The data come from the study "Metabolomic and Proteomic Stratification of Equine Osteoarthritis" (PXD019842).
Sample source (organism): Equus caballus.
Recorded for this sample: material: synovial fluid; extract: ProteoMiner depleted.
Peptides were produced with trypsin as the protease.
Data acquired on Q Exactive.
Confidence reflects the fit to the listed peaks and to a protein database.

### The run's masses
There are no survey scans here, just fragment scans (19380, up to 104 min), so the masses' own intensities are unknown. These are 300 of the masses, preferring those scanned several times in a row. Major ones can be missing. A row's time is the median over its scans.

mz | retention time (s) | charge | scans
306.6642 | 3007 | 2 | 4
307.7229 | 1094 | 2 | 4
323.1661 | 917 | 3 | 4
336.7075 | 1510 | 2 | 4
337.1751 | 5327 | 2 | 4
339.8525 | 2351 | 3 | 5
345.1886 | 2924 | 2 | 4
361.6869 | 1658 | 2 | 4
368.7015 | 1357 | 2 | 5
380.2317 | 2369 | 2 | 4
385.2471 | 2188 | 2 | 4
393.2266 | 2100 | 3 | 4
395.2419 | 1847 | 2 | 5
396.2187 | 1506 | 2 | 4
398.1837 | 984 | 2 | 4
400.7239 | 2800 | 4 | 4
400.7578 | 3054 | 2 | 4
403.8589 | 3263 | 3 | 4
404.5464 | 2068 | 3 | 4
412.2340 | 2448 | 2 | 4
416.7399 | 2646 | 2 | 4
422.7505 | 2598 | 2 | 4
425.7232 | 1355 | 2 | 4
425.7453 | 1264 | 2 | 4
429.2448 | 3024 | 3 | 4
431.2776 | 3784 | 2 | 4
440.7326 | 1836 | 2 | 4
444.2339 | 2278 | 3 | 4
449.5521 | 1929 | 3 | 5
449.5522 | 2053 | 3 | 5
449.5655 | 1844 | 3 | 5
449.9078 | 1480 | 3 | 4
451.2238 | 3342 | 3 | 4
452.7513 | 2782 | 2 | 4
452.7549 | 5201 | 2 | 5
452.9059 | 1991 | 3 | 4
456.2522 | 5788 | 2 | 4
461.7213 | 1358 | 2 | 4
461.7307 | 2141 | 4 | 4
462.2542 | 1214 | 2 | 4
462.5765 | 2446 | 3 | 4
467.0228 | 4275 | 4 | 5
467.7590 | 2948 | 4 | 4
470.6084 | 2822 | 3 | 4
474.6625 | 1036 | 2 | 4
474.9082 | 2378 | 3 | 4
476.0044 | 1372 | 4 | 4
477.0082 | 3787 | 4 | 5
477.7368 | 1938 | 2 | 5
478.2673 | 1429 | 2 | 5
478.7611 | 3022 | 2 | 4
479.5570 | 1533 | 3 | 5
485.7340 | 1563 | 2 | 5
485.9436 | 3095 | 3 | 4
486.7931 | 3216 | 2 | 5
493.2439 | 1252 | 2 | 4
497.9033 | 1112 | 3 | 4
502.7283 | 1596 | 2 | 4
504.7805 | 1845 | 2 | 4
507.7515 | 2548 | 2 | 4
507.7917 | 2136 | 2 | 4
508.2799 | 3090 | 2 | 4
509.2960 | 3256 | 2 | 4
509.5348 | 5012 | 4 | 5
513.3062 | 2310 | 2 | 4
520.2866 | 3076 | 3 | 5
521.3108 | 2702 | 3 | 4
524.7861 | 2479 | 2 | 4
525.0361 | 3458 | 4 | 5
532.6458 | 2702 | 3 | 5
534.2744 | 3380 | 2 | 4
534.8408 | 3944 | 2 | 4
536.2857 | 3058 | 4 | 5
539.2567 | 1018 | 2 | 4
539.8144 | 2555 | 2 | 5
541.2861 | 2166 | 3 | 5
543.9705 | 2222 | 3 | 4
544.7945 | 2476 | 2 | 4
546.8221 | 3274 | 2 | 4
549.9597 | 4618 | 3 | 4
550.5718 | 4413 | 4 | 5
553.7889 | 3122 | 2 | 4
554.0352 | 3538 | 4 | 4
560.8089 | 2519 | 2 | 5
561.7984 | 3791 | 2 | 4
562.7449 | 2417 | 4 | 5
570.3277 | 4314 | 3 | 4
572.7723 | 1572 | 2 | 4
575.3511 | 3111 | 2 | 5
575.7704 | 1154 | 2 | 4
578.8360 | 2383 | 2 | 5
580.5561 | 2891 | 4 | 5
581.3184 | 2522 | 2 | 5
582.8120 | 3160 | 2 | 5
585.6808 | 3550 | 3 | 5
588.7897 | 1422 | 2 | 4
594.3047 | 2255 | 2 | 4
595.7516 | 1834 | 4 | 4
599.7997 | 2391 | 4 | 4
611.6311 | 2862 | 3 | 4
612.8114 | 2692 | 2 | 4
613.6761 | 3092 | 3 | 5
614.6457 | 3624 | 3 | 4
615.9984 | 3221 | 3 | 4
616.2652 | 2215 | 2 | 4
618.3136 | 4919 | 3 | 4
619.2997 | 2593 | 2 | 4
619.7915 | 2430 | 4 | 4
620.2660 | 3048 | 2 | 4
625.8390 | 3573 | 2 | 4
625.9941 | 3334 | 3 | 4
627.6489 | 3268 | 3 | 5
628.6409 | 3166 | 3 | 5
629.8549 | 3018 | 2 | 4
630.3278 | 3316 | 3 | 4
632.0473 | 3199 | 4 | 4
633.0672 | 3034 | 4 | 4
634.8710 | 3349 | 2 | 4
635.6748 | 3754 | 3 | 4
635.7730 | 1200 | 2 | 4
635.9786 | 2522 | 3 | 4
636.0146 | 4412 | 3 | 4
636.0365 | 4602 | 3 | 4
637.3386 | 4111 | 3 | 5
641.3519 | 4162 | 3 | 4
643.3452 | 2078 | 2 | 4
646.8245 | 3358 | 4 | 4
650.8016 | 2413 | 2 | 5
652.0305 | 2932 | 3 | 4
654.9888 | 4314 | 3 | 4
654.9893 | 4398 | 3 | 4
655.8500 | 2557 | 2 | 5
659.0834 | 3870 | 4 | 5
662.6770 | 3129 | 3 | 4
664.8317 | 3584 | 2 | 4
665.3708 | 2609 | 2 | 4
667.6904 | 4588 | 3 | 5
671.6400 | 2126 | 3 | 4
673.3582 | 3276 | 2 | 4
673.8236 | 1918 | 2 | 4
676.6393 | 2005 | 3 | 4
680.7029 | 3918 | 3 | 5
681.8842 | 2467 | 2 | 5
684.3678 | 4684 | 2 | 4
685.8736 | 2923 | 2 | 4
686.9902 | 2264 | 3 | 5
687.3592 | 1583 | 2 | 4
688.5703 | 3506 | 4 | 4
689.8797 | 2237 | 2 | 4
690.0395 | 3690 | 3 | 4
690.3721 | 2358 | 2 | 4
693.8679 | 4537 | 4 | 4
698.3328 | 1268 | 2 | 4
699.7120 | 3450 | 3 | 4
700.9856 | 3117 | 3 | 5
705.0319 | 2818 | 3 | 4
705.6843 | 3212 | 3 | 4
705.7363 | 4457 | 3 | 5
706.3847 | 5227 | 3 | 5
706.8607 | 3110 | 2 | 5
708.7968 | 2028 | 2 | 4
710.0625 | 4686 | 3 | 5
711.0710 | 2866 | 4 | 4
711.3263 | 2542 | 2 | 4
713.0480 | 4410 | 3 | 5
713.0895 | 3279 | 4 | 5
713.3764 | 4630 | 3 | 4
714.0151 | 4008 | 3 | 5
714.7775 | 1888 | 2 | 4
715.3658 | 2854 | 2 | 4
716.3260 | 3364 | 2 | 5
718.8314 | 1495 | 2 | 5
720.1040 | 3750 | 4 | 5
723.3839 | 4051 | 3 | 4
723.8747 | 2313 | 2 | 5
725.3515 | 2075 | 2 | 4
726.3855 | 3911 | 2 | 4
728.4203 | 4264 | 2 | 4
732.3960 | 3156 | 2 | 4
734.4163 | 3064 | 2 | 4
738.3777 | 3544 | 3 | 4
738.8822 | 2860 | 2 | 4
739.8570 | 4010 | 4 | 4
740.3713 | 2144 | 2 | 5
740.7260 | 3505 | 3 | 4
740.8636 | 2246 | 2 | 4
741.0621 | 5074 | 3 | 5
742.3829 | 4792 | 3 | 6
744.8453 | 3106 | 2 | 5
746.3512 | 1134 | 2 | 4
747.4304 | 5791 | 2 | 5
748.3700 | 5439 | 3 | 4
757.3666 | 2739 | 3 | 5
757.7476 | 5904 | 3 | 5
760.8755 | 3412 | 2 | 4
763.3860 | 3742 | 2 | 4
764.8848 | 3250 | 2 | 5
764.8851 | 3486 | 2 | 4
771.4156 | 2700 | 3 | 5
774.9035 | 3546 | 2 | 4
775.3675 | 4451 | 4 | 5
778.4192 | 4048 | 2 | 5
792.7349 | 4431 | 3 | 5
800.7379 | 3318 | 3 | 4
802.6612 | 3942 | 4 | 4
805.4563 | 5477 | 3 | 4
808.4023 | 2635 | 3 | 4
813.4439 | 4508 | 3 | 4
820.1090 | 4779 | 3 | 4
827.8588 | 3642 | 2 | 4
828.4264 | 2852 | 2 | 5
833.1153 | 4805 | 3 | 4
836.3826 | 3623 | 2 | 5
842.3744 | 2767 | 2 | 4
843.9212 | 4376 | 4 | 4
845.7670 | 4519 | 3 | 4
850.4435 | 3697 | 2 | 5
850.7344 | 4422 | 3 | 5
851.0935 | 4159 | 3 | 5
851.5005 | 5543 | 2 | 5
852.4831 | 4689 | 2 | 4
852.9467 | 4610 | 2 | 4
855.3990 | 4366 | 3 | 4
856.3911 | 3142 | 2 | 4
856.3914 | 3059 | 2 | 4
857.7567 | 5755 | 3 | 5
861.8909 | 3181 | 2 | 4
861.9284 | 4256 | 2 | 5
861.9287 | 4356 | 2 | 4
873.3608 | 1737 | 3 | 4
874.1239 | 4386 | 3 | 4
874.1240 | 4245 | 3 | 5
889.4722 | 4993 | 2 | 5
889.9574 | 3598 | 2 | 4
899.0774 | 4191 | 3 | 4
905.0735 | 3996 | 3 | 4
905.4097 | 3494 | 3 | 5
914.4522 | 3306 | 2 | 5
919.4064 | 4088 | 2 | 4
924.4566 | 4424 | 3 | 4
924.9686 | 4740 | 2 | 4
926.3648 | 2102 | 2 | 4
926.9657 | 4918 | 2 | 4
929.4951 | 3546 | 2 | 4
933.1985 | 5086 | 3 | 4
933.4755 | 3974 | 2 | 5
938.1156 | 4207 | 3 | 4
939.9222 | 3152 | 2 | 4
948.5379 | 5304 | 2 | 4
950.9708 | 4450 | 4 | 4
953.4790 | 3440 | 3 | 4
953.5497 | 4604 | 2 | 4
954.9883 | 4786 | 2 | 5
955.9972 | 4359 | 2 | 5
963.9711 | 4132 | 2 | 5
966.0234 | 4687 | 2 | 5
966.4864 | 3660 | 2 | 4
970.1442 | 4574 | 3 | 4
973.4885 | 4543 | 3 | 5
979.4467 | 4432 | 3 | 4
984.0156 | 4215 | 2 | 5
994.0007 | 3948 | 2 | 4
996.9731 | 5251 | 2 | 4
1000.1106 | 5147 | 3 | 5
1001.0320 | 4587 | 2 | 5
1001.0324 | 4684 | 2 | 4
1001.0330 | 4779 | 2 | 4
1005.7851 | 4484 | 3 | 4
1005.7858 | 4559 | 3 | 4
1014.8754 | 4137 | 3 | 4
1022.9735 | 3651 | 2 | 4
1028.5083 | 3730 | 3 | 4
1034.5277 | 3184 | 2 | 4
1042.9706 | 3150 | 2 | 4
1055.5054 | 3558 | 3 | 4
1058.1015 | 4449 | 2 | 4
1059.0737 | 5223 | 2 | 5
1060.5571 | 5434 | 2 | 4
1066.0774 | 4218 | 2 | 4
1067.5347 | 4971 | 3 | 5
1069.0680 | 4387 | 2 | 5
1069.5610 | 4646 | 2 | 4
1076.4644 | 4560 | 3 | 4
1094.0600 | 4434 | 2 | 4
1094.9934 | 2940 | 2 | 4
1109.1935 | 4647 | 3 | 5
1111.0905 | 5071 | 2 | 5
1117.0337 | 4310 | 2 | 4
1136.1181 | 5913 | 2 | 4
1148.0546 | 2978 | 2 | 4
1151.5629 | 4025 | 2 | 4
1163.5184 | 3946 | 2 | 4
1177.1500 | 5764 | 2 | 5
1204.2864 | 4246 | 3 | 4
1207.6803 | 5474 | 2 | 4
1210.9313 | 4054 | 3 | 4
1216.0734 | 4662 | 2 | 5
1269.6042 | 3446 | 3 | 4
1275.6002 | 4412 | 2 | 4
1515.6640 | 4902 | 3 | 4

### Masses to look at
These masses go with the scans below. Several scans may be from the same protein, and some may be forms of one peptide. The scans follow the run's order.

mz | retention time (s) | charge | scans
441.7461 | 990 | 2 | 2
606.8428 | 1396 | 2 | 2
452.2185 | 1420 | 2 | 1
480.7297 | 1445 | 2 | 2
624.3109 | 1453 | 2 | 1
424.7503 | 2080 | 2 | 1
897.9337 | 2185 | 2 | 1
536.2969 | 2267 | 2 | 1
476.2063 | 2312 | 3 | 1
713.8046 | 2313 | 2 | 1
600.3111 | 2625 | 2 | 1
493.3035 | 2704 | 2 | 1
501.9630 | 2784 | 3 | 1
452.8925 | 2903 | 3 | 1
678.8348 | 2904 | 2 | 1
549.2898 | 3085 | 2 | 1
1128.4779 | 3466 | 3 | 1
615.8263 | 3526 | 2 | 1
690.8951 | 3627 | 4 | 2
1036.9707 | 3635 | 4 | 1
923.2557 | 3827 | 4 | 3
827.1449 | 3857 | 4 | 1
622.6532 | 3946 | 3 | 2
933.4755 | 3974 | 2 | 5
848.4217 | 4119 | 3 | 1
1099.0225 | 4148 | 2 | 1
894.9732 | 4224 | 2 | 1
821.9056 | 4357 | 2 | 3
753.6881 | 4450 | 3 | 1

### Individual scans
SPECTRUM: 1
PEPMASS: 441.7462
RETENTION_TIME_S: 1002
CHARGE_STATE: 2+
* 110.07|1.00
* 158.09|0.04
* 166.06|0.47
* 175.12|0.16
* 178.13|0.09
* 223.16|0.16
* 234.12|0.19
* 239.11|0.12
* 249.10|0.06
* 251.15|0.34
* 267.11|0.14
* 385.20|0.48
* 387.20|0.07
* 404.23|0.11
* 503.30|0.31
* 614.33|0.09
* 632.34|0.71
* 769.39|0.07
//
Labelled peaks: imm H 110.07, y1-NH3 158.09, y1 175.12, a2 223.16, int. HE-CO 239.11, int. HE-H2O 249.10, b2 251.15, int. HE 267.11, y6^2+ 385.20, y3-NH3 387.20, y3 404.23, y4 503.30, y5-H2O 614.33, y5 632.34, y6 769.39
Match: IHEVTQR
Est. probability: 99%

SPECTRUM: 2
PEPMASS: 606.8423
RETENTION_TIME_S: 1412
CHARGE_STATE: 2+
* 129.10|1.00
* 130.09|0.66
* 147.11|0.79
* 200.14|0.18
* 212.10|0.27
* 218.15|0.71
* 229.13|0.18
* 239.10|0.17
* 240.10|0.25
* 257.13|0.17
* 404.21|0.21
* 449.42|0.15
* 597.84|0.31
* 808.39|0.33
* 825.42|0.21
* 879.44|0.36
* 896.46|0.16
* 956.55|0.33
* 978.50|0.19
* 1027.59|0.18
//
Labelled peaks: y1-H2O 129.10, y1-NH3 130.09, y1 147.11, y2-H2O 200.14, y2 218.15, a2 229.13, b2-NH3 240.10, b2 257.13, b7-H2O^2+ 404.21, prec-H2O^2+ 597.84, b7-NH3 808.39, b7 825.42, b8-NH3 879.44, b8 896.46, y9 956.55, b9-NH3 978.50, y10 1027.59
Match: (cam)-QAISRPDAVAK
Est. probability: 65%
Also possible: another sequence or form (confidence 35%)

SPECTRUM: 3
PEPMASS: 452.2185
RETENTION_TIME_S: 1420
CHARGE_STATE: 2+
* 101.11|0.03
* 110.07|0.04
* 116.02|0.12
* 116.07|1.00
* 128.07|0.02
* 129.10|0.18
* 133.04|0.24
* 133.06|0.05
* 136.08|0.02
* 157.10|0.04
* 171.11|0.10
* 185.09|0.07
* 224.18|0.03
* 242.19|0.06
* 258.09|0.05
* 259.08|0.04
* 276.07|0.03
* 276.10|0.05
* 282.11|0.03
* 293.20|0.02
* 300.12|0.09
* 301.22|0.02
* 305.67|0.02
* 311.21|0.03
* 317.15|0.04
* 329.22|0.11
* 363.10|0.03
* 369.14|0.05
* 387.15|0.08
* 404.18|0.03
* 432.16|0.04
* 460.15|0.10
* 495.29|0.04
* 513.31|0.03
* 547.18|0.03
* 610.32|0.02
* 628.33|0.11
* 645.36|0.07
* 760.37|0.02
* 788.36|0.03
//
Labelled peaks: a1 101.11, y1 116.07, imm C(cam) 133.04, int. SP-CO 157.10, int. SP 185.09, b2-H2O 224.18, b2 242.19, y2-H2O 258.09, int. DC(cam) 276.07, y2 276.10, int. PSD-H2O 282.11, int. PSD 300.12, a3 301.22, b6-H2O^2+ 305.67, b3-H2O 311.21, b3 329.22, int. SDC(cam) 363.10, int. SPSD 387.15, y4-H2O 460.15, b5-H2O 495.29, b5 513.31, b6-H2O 610.32, b6 628.33, a7 760.37, b7 788.36
Match: KLSPSDC(cam)P
Est. probability: 99%

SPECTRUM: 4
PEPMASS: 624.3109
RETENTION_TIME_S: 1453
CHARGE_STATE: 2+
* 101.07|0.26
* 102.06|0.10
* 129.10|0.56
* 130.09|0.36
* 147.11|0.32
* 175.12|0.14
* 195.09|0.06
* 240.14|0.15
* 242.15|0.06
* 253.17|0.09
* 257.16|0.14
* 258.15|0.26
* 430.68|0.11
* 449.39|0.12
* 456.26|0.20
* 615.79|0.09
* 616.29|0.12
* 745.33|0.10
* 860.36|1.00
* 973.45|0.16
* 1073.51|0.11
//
Labelled peaks: imm Q 101.07, imm E 102.06, y1-H2O 129.10, y1-NH3 130.09, y1 147.11, int. LQ 242.15, b2-NH3 253.17, y2-H2O 257.16, y2-NH3 258.15, b7^2+ 430.68, b4 456.26, prec-NH3^2+ 615.79, b5 616.29, b6 745.33, b7 860.36, b8 973.45
Match: LRADC(cam)EDLQK
Est. probability: 99%

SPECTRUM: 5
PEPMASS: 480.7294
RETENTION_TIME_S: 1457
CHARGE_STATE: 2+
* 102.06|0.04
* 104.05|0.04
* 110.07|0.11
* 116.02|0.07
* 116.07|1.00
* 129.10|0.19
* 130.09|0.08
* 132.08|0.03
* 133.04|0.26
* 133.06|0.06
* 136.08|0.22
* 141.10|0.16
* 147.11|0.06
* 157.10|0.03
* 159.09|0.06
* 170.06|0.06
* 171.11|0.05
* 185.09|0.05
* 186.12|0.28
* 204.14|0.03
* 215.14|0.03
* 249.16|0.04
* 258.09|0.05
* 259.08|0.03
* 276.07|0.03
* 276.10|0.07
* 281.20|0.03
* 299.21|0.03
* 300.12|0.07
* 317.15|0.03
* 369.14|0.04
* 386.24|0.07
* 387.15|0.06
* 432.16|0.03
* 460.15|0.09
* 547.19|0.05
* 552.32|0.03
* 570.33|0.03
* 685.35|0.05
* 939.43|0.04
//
Against scan 3, this peptide measures about 57.02 Da heavier. The peaks in common include that scan's y1 and y2. Moved by the same mass: scan 3's b2 to 299.21, b3 to 386.24, b5 to 570.33, b6 to 685.35.
Labelled peaks: y1 116.07, imm C(cam) 133.04, int. SP-CO 157.10, int. SP 185.09, b1 186.12, y2-H2O 258.09, int. DC(cam) 276.07, y2 276.10, b2-H2O 281.20, b2 299.21, int. PSD 300.12, b3 386.24, int. SPSD 387.15, y4-H2O 460.15, b5-H2O 552.32, b5 570.33, b6 685.35
Match: (cam)-KLSPSDC(cam)P
Est. probability: 85%
Also possible: another sequence or form (confidence 15%)

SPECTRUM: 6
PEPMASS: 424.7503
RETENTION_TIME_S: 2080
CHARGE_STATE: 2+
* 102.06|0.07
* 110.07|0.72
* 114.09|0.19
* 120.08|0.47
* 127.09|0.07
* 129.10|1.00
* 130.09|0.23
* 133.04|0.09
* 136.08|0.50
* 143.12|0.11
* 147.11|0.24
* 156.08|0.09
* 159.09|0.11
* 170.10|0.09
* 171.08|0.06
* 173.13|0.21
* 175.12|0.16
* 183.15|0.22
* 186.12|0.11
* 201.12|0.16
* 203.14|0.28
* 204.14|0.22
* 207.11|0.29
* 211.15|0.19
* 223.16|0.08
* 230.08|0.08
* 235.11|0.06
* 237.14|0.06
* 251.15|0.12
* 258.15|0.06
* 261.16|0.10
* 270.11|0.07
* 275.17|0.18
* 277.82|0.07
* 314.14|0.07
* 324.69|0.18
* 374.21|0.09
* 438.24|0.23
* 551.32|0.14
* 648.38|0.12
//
Labelled peaks: y1-H2O 129.10, y1-NH3 130.09, imm Y 136.08, y1 147.11, a2 173.13, y2-H2O 186.12, b2 201.12, y2 204.14, y3-NH3 258.15, y3 275.17, y6^2+ 324.69, int. PLY 374.21, y4 438.24, y5 551.32, y6 648.38
Match: LSPLYAGK
Est. probability: 99%

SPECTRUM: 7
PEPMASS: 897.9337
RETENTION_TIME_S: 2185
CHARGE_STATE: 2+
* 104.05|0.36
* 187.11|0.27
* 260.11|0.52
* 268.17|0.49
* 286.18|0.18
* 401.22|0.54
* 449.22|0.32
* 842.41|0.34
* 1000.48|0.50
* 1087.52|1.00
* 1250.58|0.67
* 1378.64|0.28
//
Labelled peaks: imm M 104.05, b2 187.11, int. MQ 260.11, b3-H2O 268.17, b3 286.18, y3 401.22, y7 842.41, y9 1000.48, y10 1087.52, y11 1250.58, y12 1378.64
Match: VSVMQYSGTGQQQPER
Est. probability: 99%

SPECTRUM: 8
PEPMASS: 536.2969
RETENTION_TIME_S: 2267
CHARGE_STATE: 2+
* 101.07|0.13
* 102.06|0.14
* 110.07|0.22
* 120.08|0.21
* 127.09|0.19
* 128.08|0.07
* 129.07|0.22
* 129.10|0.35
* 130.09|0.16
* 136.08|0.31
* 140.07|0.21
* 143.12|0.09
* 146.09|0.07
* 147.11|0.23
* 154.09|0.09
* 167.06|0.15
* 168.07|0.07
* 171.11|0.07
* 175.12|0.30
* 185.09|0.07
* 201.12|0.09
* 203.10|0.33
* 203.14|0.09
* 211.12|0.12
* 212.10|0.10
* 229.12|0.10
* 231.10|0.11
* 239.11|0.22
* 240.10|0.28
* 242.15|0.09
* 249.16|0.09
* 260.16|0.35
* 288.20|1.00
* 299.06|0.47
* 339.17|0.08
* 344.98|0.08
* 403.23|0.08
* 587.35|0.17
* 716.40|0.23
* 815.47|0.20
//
Labelled peaks: a1 101.07, imm E 102.06, y1 175.12, b2-H2O 239.11, b2-NH3 240.10, y2 288.20, b3-NH3 339.17, y3 403.23, y5 587.35, y6 716.40, y7 815.47
Match: QQVEAIDIR
Est. probability: 99%

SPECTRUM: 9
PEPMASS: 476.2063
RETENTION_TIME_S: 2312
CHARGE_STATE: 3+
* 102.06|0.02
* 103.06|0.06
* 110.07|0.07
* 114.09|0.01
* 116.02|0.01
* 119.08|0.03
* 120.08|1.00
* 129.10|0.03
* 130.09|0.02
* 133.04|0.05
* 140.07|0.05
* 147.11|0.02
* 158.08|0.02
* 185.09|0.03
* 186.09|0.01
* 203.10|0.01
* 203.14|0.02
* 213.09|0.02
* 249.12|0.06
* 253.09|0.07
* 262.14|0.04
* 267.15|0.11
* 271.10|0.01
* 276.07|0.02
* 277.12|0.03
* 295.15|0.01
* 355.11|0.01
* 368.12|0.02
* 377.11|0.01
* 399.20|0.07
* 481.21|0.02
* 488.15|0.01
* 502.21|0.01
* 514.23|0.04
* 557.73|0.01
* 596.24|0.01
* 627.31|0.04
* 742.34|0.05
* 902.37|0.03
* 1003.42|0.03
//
Labelled peaks: imm E 102.06, imm H 110.07, imm F 120.08, y1-H2O 129.10, y1-NH3 130.09, imm C(cam) 133.04, y1 147.11, int. FE-CO 249.12, int. DH 253.09, y2 262.14, a2 267.15, int. C(cam)D 276.07, int. FE 277.12, b2 295.15, int. DHD 368.12, int. TC(cam)D 377.11, y3 399.20, int. DLDH 481.21, y8^2+ 502.21, y4 514.23, y9-H2O^2+ 557.73, y5 627.31, y6 742.34, y7 902.37, y8 1003.42
Match: FFETC(cam)DLDHDK
Est. probability: 99%

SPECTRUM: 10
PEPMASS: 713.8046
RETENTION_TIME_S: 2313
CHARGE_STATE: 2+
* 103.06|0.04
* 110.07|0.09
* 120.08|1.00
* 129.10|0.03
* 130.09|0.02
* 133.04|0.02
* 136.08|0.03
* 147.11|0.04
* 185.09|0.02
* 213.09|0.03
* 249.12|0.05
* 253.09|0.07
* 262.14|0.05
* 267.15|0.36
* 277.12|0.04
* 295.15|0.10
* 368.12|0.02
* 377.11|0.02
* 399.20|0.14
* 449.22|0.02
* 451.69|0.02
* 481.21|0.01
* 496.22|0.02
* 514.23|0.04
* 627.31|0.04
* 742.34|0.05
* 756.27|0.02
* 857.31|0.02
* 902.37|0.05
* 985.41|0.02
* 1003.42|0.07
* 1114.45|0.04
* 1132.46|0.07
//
Same neutral mass as scan 9, in a different charge state and at about the same time. Shared peaks include scan 9's y1, y2, y3, y4, y5, y6, y7 and y8.
Labelled peaks: imm H 110.07, imm F 120.08, y1-H2O 129.10, y1-NH3 130.09, imm C(cam) 133.04, y1 147.11, int. FE-CO 249.12, int. DH 253.09, y2 262.14, a2 267.15, int. FE 277.12, b2 295.15, int. DHD 368.12, int. TC(cam)D 377.11, y3 399.20, y7^2+ 451.69, int. DLDH 481.21, y4-H2O 496.22, y4 514.23, y5 627.31, y6 742.34, y7 902.37, y8-H2O 985.41, y8 1003.42, y9-H2O 1114.45, y9 1132.46
Match: FFETC(cam)DLDHDK
Est. probability: 99%

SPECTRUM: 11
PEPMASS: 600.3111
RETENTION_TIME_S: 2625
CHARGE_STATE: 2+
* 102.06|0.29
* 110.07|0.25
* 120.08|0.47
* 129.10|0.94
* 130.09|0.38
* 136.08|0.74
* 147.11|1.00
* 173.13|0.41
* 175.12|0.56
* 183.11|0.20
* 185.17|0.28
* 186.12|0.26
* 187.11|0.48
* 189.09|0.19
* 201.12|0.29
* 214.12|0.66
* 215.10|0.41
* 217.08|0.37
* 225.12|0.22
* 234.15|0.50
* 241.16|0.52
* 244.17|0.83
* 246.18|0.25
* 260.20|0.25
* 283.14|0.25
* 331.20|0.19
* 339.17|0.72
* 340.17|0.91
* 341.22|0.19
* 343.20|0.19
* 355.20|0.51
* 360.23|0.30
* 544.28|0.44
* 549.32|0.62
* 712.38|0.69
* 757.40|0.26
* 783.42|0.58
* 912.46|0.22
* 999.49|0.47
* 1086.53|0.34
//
Labelled peaks: imm E 102.06, imm F 120.08, imm Y 136.08, a2 173.13, y1 175.12, b2-H2O 183.11, b2 201.12, y5 549.32, y6 712.38, y7 783.42, y8 912.46, y9 999.49, y10 1086.53
Match: LSSEAYGFVAR
Est. probability: 99%

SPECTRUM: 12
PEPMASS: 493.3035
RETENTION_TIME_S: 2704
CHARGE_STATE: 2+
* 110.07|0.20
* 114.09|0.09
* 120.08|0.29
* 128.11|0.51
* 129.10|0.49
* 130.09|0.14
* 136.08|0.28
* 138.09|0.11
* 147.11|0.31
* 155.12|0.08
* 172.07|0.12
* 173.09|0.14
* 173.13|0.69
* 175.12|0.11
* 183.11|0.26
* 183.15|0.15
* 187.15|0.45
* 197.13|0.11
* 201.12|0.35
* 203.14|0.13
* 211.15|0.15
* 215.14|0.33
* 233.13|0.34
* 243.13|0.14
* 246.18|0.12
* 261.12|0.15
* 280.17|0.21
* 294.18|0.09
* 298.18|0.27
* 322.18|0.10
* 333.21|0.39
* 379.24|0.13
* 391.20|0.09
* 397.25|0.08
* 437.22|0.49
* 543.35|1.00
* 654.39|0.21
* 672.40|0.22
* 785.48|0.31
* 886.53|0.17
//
Labelled peaks: y1-H2O 129.10, y1-NH3 130.09, y1 147.11, a2 173.13, b2-H2O 183.11, int. PL-CO 183.15, b2 201.12, int. PL 211.15, y4-NH3^2+ 215.14, int. LE 243.13, y2 246.18, int. PLS-H2O 280.17, int. PLS 298.18, y3 333.21, int. PLSV 397.25, y5 543.35, y6-H2O 654.39, y6 672.40, y7 785.48, y8 886.53
Match: VTLEPLSVK
Est. probability: 99%

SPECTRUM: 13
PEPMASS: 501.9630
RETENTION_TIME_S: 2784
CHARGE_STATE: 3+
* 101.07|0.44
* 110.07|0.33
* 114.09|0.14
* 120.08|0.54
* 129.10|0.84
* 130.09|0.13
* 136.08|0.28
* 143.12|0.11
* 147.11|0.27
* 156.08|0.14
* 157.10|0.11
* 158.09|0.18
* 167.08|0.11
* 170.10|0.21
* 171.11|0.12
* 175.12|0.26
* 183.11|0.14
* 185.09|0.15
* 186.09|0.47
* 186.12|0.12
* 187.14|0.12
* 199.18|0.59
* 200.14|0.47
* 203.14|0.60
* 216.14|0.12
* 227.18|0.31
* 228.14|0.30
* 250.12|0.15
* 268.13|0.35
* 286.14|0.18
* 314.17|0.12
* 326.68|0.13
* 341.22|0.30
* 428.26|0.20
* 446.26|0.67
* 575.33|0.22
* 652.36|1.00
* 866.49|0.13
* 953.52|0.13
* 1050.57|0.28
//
Labelled peaks: imm H 110.07, y1-NH3 158.09, y1 175.12, a2 199.18, b2 227.18, int. PST-H2O 268.13, int. PST 286.14, y6^2+ 326.68, b3 341.22, y6 652.36, y8 866.49, y9 953.52, y10 1050.57
Match: ILNLPSTLPAHTAR
Est. probability: 99%

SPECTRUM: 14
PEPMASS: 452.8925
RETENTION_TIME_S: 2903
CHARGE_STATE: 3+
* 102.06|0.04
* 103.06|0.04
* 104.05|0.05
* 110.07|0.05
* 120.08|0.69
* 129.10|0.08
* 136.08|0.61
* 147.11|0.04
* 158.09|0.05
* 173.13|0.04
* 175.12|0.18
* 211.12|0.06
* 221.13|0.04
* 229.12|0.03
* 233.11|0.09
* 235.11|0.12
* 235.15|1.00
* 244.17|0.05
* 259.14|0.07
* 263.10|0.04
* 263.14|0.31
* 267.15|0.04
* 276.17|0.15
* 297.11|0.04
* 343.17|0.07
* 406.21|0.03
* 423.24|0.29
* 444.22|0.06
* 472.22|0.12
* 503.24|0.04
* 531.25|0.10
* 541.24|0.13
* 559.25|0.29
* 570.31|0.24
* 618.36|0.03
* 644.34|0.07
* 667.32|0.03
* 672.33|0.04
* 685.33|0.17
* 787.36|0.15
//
Labelled peaks: imm E 102.06, imm F 120.08, y1-NH3 158.09, y1 175.12, b2-NH3 211.12, int. LD 229.12, int. DF-CO 235.11, y2-NH3 259.14, int. DF 263.10, y2 276.17, b3 343.17, y3-NH3 406.21, y3 423.24, a4 444.22, b4 472.22, a5 531.25, b5-H2O 541.24, b5 559.25, y4 570.31, a6 644.34, y5-H2O 667.32, b6 672.33, y5 685.33, b7 787.36
Match: ARDESLDFFTR
Est. probability: 99%

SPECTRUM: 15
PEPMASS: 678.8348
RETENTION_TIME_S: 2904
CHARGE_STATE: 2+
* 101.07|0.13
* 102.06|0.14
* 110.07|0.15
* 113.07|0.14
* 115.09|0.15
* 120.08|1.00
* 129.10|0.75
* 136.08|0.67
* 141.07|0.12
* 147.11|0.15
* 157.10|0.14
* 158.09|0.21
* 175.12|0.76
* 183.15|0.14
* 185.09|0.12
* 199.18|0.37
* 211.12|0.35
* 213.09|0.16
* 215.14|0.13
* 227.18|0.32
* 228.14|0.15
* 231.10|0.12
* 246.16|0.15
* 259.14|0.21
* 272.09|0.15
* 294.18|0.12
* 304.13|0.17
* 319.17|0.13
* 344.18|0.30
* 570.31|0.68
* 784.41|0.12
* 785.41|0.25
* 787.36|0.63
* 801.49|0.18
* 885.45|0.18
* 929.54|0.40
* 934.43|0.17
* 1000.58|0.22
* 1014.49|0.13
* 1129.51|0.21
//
Same neutral mass as scan 14, in a different charge state and at about the same time. Recurring here: scan 14's b7, y1 and y4.
Labelled peaks: imm E 102.06, imm F 120.08, y1-NH3 158.09, y1 175.12, b2-NH3 211.12, y2-NH3 259.14, y4 570.31, b7 787.36, y7 885.45, b8 934.43, y8 1014.49, y9 1129.51
Match: ARDESLDFFTR
Est. probability: 99%

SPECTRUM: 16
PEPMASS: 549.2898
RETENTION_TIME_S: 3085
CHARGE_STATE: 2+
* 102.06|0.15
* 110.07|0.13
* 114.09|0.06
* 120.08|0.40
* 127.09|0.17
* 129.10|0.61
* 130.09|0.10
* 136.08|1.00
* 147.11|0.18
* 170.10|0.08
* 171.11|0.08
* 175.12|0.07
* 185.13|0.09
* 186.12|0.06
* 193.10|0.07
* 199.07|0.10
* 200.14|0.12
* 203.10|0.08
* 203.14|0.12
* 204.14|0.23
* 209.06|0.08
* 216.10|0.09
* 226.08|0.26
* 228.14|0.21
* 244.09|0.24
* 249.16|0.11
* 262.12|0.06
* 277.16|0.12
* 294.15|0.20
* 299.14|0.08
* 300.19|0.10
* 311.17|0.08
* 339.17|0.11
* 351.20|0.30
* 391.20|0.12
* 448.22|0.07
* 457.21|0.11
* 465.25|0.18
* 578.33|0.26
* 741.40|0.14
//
Labelled peaks: a1 102.06, imm F 120.08, y1-H2O 129.10, y1-NH3 130.09, imm Y 136.08, y1 147.11, y2-H2O 186.12, int. NL-CO 200.14, y2 204.14, a2 216.10, b2-H2O 226.08, int. NL 228.14, b2 244.09, int. LY-CO 249.16, int. NF 262.12, int. LY 277.16, b3-H2O 339.17, y3 351.20, int. NLY 391.20, y4-NH3 448.22, y4 465.25, y5 578.33, y6 741.40
Match: ENLYLNFGK
Est. probability: 99%

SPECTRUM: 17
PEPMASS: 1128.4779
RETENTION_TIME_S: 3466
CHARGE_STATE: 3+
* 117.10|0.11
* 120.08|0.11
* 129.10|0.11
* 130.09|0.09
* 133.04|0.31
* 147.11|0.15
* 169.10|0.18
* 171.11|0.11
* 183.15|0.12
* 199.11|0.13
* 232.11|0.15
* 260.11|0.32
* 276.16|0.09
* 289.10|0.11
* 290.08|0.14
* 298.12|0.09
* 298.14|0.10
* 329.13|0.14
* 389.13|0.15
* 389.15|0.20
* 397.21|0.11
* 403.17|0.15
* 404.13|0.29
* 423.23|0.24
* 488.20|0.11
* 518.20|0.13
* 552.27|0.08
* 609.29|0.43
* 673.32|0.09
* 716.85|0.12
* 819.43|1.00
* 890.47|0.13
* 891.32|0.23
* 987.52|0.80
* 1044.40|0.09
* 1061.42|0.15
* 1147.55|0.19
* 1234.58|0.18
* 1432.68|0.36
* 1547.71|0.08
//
Labelled peaks: imm F 120.08, y1-H2O 129.10, y1-NH3 130.09, imm C(cam) 133.04, y1 147.11, int. PA 169.10, int. IG 171.11, int. PT 199.11, a2 232.11, b2 260.11, y2 276.16, int. C(cam)Q 289.10, int. C(cam)E 290.08, int. C(cam)PA 329.13, b3 389.15, int. PIGE 397.21, int. C(cam)EL 403.17, int. C(cam)QD 404.13, y3 423.23, int. PMC(cam)V 488.20, int. C(cam)ELD 518.20, y4 552.27, y5 609.29, int. PIGEFE 673.32, y13^2+ 716.85, y7 819.43, y8 890.47, y9 987.52, b9-NH3 1044.40, b9 1061.42, y10 1147.55, y11 1234.58, y13 1432.68, y14 1547.71
Match: VC(cam)ELDENNSPMC(cam)VC(cam)QDPTSC(cam)PAPIGEFEK
Est. probability: 99%

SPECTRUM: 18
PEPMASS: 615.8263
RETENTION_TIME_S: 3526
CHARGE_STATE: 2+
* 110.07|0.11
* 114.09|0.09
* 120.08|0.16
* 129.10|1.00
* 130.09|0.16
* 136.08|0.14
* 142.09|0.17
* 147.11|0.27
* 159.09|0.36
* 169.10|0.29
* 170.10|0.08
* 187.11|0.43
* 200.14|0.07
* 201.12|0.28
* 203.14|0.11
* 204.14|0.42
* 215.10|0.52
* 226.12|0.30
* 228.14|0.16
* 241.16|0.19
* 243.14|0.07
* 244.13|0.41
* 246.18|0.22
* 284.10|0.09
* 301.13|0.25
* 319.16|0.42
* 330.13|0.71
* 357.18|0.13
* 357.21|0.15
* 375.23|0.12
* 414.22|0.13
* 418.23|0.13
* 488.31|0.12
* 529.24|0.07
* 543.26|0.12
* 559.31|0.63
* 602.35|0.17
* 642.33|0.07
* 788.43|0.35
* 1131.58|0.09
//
Labelled peaks: y1-H2O 129.10, y1-NH3 130.09, y1 147.11, imm W 159.09, a2 187.11, b2 215.10, y2 246.18, b3 330.13, int. NLE 357.18, y3-H2O 357.21, y3 375.23, int. IWN 414.22, y4 488.31, int. DIWN 529.24, int. WNLE 543.26, y5 602.35, y6 788.43, y9 1131.58
Match: VDDIWNLEVK
Est. probability: 99%

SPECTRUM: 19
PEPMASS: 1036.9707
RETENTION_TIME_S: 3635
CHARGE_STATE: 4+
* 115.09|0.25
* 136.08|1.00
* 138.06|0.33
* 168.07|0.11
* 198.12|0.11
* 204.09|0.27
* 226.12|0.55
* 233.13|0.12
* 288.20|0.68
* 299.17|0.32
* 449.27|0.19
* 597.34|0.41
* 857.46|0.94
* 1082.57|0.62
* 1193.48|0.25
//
Labelled peaks: imm Y 136.08, int. PQ-CO 198.12, int. PQ 226.12, y2 288.20, y5^2+ 299.17, y5 597.34, y7 857.46, y9 1082.57
Match: DRHSC(cam)QAEC(cam)SNELYTEPSGYVSSLEYPQPYPPDLR
Est. probability: 60%
Also possible: another sequence or form (confidence 40%)

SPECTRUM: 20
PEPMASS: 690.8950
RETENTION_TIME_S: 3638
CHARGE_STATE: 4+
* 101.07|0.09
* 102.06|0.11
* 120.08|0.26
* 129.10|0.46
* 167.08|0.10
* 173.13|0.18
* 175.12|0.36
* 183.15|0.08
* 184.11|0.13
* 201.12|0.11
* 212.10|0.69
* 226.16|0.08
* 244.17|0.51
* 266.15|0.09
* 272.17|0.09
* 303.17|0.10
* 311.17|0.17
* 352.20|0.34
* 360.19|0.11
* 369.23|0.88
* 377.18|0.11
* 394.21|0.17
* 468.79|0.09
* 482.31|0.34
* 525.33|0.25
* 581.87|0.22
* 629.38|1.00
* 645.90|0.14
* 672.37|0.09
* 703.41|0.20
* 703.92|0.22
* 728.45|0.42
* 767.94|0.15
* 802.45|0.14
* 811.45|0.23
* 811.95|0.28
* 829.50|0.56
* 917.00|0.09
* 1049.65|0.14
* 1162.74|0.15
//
Labelled peaks: imm Q 101.07, imm E 102.06, imm F 120.08, int. VT-CO 173.13, y1 175.12, int. PN-CO 184.11, int. VT 201.12, int. PN 212.10, y2 272.17, int. PNV 311.17, y3-NH3 352.20, y3 369.23, b8^2+ 468.79, y4 482.31, b9^2+ 525.33, b10^2+ 581.87, y5 629.38, b11^2+ 645.90, b12^2+ 703.41, b12^2+ iso1 703.92, y6 728.45, b13^2+ 767.94, b14-H2O^2+ 802.45, b14^2+ 811.45, b14^2+ iso1 811.95, y7 829.50, b16^2+ 917.00, b9 1049.65, b10 1162.74
Match: KVEVRPQVLIQDESPNVTVFIPPR
Est. probability: 99%

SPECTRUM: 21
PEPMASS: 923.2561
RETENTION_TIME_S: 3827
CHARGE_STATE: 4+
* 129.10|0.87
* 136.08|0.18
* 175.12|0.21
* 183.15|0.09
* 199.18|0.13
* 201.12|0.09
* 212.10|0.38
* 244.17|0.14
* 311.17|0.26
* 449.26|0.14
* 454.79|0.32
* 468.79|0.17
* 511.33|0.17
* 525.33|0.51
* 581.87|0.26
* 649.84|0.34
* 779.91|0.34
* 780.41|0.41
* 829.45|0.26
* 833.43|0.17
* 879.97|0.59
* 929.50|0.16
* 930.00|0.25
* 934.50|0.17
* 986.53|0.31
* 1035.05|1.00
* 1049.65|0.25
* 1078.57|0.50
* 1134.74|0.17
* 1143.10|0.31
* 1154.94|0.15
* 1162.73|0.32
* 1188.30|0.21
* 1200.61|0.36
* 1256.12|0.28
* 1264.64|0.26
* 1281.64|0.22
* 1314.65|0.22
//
Against scan 20, this peptide measures about 929.44 Da heavier. The peaks in common include that scan's b8^2+, b9, b9^2+, b10, b10^2+ and y1.
Labelled peaks: y1 175.12, int. VT 201.12, int. PN 212.10, int. PNV 311.17, b8^2+ 468.79, b9^2+ 525.33, b10^2+ 581.87, y12^2+ 649.84, y14^2+ 779.91, y14^2+ iso1 780.41, y15^2+ 829.45, y8 833.43, y16^2+ 879.97, y17^2+ 929.50, y17^2+ iso1 930.00, y18^2+ 986.53, y19^2+ 1035.05, b9 1049.65, y20^2+ 1078.57, a10 1134.74, y21^2+ 1143.10, y31^3+ 1154.94, b10 1162.73, y22^2+ 1200.61, y23-NH3^2+ 1256.12, y23^2+ 1264.64, y12-NH3 1281.64
Match: KVEVRPQVLIQDESPNVTVFIPPRDAFTGPGQR
Est. probability: 99%

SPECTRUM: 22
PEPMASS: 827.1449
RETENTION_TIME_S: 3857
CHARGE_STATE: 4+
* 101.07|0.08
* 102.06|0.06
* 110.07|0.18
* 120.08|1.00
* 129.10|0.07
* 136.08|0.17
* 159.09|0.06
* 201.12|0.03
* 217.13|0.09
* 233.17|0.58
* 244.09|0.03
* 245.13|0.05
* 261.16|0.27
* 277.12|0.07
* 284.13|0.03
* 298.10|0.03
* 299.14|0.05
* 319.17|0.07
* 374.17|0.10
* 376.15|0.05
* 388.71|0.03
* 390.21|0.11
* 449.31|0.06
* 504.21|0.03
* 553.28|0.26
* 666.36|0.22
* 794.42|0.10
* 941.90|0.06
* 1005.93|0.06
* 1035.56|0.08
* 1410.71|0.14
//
Labelled peaks: imm Q 101.07, imm E 102.06, imm H 110.07, imm F 120.08, imm Y 136.08, int. PF-CO 217.13, a2 233.17, int. DQ 244.09, int. PF 245.13, b2 261.16, int. FE 277.12, int. HC(cam) 298.10, y3 319.17, int. EPF 374.17, int. PYD 376.15, y7-H2O^2+ 388.71, int. PYDQ 504.21, y5 553.28, y6 666.36, y7 794.42, y9 1035.56, y12 1410.71
Match: FLEPFEIDDHQQVHC(cam)PYDQLQIYASGR
Est. probability: 90%

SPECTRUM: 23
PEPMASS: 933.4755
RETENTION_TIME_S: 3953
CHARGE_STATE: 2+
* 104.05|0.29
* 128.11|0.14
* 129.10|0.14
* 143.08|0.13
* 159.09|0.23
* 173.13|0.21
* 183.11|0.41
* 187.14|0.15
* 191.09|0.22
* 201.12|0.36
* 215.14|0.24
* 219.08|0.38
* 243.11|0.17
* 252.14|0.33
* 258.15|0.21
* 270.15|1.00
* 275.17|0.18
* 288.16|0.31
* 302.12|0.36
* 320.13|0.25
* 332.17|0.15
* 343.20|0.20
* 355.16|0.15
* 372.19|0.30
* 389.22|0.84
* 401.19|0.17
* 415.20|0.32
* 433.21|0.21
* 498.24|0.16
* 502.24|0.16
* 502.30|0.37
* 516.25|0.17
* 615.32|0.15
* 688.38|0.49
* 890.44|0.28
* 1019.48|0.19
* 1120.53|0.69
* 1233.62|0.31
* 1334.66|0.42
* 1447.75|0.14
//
Labelled peaks: imm M 104.05, y1-H2O 129.10, imm W 159.09, a2 173.13, b2-H2O 183.11, int. LT-CO 187.14, int. SM-CO 191.09, b2 201.12, int. LT 215.14, int. SM 219.08, int. NQ 243.11, y2-NH3 258.15, b3-H2O 270.15, y2 275.17, b3 288.16, int. TSM-H2O 302.12, int. TSM 320.13, int. SML 332.17, y3-NH3 372.19, y3 389.22, b4-H2O 401.19, int. DWL 415.20, int. TSML 433.21, y4 502.30, b6-H2O 615.32, y5 688.38, y7 890.44, y8 1019.48, y9 1120.53, y10 1233.62, y11 1334.66, y12 1447.75
Match: VTSMLTITESDWLNQK
Est. probability: 99%

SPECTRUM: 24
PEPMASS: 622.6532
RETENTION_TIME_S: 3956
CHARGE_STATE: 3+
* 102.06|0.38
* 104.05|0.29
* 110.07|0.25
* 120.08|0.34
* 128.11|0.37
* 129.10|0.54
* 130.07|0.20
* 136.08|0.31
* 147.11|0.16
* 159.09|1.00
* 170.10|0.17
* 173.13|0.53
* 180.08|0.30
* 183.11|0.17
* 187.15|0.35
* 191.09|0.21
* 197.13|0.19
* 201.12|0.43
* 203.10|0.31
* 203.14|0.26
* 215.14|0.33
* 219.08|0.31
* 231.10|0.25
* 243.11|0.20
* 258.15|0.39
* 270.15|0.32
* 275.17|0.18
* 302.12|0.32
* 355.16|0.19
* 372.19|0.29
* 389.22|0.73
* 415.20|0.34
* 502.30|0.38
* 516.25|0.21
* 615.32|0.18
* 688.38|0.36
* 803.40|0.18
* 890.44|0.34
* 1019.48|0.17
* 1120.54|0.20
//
Same neutral mass as scan 23, at another charge and at about the same time. Recurring here: scan 23's b2, y2, y3, y4, y5, y7, y8 and y9.
Labelled peaks: imm E 102.06, imm M 104.05, y1-H2O 129.10, y1 147.11, imm W 159.09, a2 173.13, b2-H2O 183.11, int. LT-CO 187.15, int. SM-CO 191.09, int. LT-H2O 197.13, b2 201.12, int. TE-CO 203.10, int. LT 215.14, int. SM 219.08, int. TE 231.10, int. NQ 243.11, y2-NH3 258.15, b3-H2O 270.15, y2 275.17, int. DW 302.12, y3-NH3 372.19, y3 389.22, int. DWL 415.20, y4 502.30, b6-H2O 615.32, y5 688.38, y6 803.40, y7 890.44, y8 1019.48, y9 1120.54
Match: VTSMLTITESDWLNQK
Est. probability: 99%

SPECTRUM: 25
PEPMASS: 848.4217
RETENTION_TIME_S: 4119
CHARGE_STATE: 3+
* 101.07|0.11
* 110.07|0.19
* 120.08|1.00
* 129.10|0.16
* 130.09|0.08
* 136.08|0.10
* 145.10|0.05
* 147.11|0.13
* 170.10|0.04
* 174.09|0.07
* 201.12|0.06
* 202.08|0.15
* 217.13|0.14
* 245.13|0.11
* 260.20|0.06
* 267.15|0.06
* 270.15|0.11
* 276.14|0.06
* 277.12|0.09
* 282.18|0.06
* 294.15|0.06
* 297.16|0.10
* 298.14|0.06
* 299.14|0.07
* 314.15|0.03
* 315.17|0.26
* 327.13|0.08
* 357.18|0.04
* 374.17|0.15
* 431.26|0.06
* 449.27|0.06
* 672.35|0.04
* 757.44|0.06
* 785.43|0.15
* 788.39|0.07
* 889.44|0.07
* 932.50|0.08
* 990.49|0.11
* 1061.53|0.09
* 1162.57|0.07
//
Labelled peaks: imm Q 101.07, imm F 120.08, y1-H2O 129.10, y1-NH3 130.09, y1 147.11, a2 174.09, int. SL 201.12, b2 202.08, int. PF-CO 217.13, int. PF 245.13, y2 260.20, int. FE 277.12, b3-H2O 297.16, b3-NH3 298.14, b3 315.17, int. PFE 374.17, y4 431.26, y7 788.39, y8 889.44, y9 990.49, y10 1061.53, y11 1162.57
Match: NSLFFSAQPFEITATTNNEGNLK
Est. probability: 90%

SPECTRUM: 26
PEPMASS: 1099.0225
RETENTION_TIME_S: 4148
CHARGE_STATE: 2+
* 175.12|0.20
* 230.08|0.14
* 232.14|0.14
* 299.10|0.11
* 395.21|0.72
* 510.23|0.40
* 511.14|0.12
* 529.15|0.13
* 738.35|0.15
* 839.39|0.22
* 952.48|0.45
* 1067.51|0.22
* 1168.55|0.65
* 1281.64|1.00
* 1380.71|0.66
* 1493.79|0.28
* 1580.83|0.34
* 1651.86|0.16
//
Labelled peaks: y1 175.12, int. DN 230.08, y2 232.14, b4-H2O 299.10, y3 395.21, y4 510.23, b6-NH3 529.15, y6 738.35, y7 839.39, y8 952.48, y9 1067.51, y10 1168.55, y11 1281.64, y12 1380.71, y13 1493.79, y14 1580.83, y15 1651.86
Match: GGSDNDASLVITDLTLDDYGR
Est. probability: 99%

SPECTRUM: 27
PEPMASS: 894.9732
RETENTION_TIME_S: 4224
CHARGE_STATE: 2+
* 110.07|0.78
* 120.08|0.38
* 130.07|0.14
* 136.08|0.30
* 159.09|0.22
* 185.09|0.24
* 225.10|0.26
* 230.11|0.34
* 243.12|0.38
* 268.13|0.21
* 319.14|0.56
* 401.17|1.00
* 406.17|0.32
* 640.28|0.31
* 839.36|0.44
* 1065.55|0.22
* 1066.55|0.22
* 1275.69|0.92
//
Labelled peaks: imm F 120.08, imm W 159.09, b2 185.09, b3-H2O 268.13, b4 401.17, y9 1065.55, y9 iso1 1066.55, y11 1275.69
Match: PSTDLPLGTTFWLGQR
Est. probability: 90%

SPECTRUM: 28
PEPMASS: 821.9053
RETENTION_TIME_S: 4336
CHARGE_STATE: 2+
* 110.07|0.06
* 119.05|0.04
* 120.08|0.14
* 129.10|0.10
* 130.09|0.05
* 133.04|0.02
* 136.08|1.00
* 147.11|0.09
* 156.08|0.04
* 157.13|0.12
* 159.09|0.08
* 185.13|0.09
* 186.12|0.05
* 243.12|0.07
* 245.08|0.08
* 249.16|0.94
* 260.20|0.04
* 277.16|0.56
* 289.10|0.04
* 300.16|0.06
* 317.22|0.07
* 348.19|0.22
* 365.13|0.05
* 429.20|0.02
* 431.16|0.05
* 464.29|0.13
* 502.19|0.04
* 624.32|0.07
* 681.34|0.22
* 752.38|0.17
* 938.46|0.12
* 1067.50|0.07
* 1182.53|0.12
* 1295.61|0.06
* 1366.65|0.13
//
Labelled peaks: imm F 120.08, y1-H2O 129.10, y1-NH3 130.09, imm C(cam) 133.04, imm Y 136.08, y1 147.11, int. IA-CO 157.13, imm W 159.09, int. IA 185.13, int. DE 245.08, a2 249.16, y2 260.20, b2 277.16, int. AGC(cam) 289.10, int. ALD 300.16, y3 317.22, b3 348.19, int. GC(cam)F 365.13, int. ALDE 429.20, int. DEW 431.16, y4 464.29, int. DEWA 502.19, y5 624.32, y6 681.34, y7 752.38, y8 938.46, y9 1067.50, y10 1182.53, y11 1295.61, y12 1366.65
Match: YIALDEWAGC(cam)FGIK
Est. probability: 99%

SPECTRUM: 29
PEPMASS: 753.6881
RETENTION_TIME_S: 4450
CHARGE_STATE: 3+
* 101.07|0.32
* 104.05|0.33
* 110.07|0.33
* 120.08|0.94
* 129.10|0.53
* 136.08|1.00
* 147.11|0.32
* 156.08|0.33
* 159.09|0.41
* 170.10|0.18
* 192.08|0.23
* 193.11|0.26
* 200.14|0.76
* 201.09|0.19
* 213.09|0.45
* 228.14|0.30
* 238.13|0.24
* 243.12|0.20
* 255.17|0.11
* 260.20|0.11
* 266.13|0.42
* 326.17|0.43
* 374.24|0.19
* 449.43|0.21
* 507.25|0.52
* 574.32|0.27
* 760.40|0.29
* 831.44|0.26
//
Labelled peaks: imm Q 101.07, imm M 104.05, imm F 120.08, y1-H2O 129.10, imm Y 136.08, y1 147.11, imm W 159.09, a2 200.14, int. AE 201.09, b2 228.14, y2 260.20, y3 374.24, y5 574.32, y6 760.40, y7 831.44
Match: NLTDFAEQYSMQAWAENLK
Est. probability: 90%

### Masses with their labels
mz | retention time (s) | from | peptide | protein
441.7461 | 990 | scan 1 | IHEVTQR | APOB
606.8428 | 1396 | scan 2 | (cam)-QAISRPDAVAK (uncertain) | IGHM, if the peptide is right
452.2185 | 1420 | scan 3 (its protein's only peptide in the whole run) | KLSPSDC(cam)P | Ig-like domain-containing protein (A0A9L0SVH0) (rests on one peptide)
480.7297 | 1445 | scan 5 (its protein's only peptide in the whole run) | (cam)-KLSPSDC(cam)P | Ig-like domain-containing protein (A0A9L0SVH0) (rests on one peptide)
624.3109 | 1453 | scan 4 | LRADC(cam)EDLQK | VWF
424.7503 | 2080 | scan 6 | LSPLYAGK | VWF
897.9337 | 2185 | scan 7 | VSVMQYSGTGQQQPER | COL6A1
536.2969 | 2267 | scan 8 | QQVEAIDIR | APOB
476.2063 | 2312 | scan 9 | FFETC(cam)DLDHDK | SPARC
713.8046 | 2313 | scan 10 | FFETC(cam)DLDHDK | SPARC
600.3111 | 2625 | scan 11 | LSSEAYGFVAR | VWF
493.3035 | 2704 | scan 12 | VTLEPLSVK | F13A1
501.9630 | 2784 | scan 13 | ILNLPSTLPAHTAR | MMP19
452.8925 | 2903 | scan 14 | ARDESLDFFTR | APOB
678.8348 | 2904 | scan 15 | ARDESLDFFTR | APOB
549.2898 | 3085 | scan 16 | ENLYLNFGK | APOB
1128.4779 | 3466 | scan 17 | VC(cam)ELDENNSPMC(cam)VC(cam)QDPTSC(cam)PAPIGEFEK | SPARC
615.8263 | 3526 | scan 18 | VDDIWNLEVK | APOB
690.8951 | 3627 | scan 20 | KVEVRPQVLIQDESPNVTVFIPPR | IGHM
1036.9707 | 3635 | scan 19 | DRHSC(cam)QAEC(cam)SNELYTEPSGYVSSLEYPQPYPPDLR (uncertain) | C1R, if the peptide is right
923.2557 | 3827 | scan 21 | KVEVRPQVLIQDESPNVTVFIPPRDAFTGPGQR | IGHM
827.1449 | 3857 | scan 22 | FLEPFEIDDHQQVHC(cam)PYDQLQIYASGR | C1R
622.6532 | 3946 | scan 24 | VTSMLTITESDWLNQK | IGHM
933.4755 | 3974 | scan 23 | VTSMLTITESDWLNQK | IGHM
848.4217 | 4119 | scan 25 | NSLFFSAQPFEITATTNNEGNLK | APOB
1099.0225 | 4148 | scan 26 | GGSDNDASLVITDLTLDDYGR | HAPLN1
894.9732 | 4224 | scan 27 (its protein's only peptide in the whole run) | PSTDLPLGTTFWLGQR | NELL2 (rests on one peptide)
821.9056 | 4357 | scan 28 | YIALDEWAGC(cam)FGIK | SPARC
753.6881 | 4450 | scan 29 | NLTDFAEQYSMQAWAENLK | APOB

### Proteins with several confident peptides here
- Scans 1, 8, 14, 15, 16, 18, 25 and 29: 7 peptides of Apolipoprotein B (APOB, A0A3Q2HRX3). These scans cover residues 2281-2289, 2437-2443, 2555-2573, 3030-3052, 3202-3212, 3530-3539 and 4348-4356 of its 4562 residues.
- Scans 4, 6 and 11: 3 peptides of von Willebrand factor (VWF, A0A9L0R734). These scans cover residues 244-254, 627-634 and 670-679 of its 2928 residues.
- Scans 9, 10, 17 and 28: 3 peptides of SPARC (SPARC, F7APH4). These scans cover residues 165-193 and 352-376 of its 386 residues.
- Scans 20, 21, 23 and 24: 3 peptides of Ig mu chain C region (IGHM, A0A3Q2H908). These scans cover residues 223-255 and 305-320 of its 601 residues. Scan 2 may belong here too.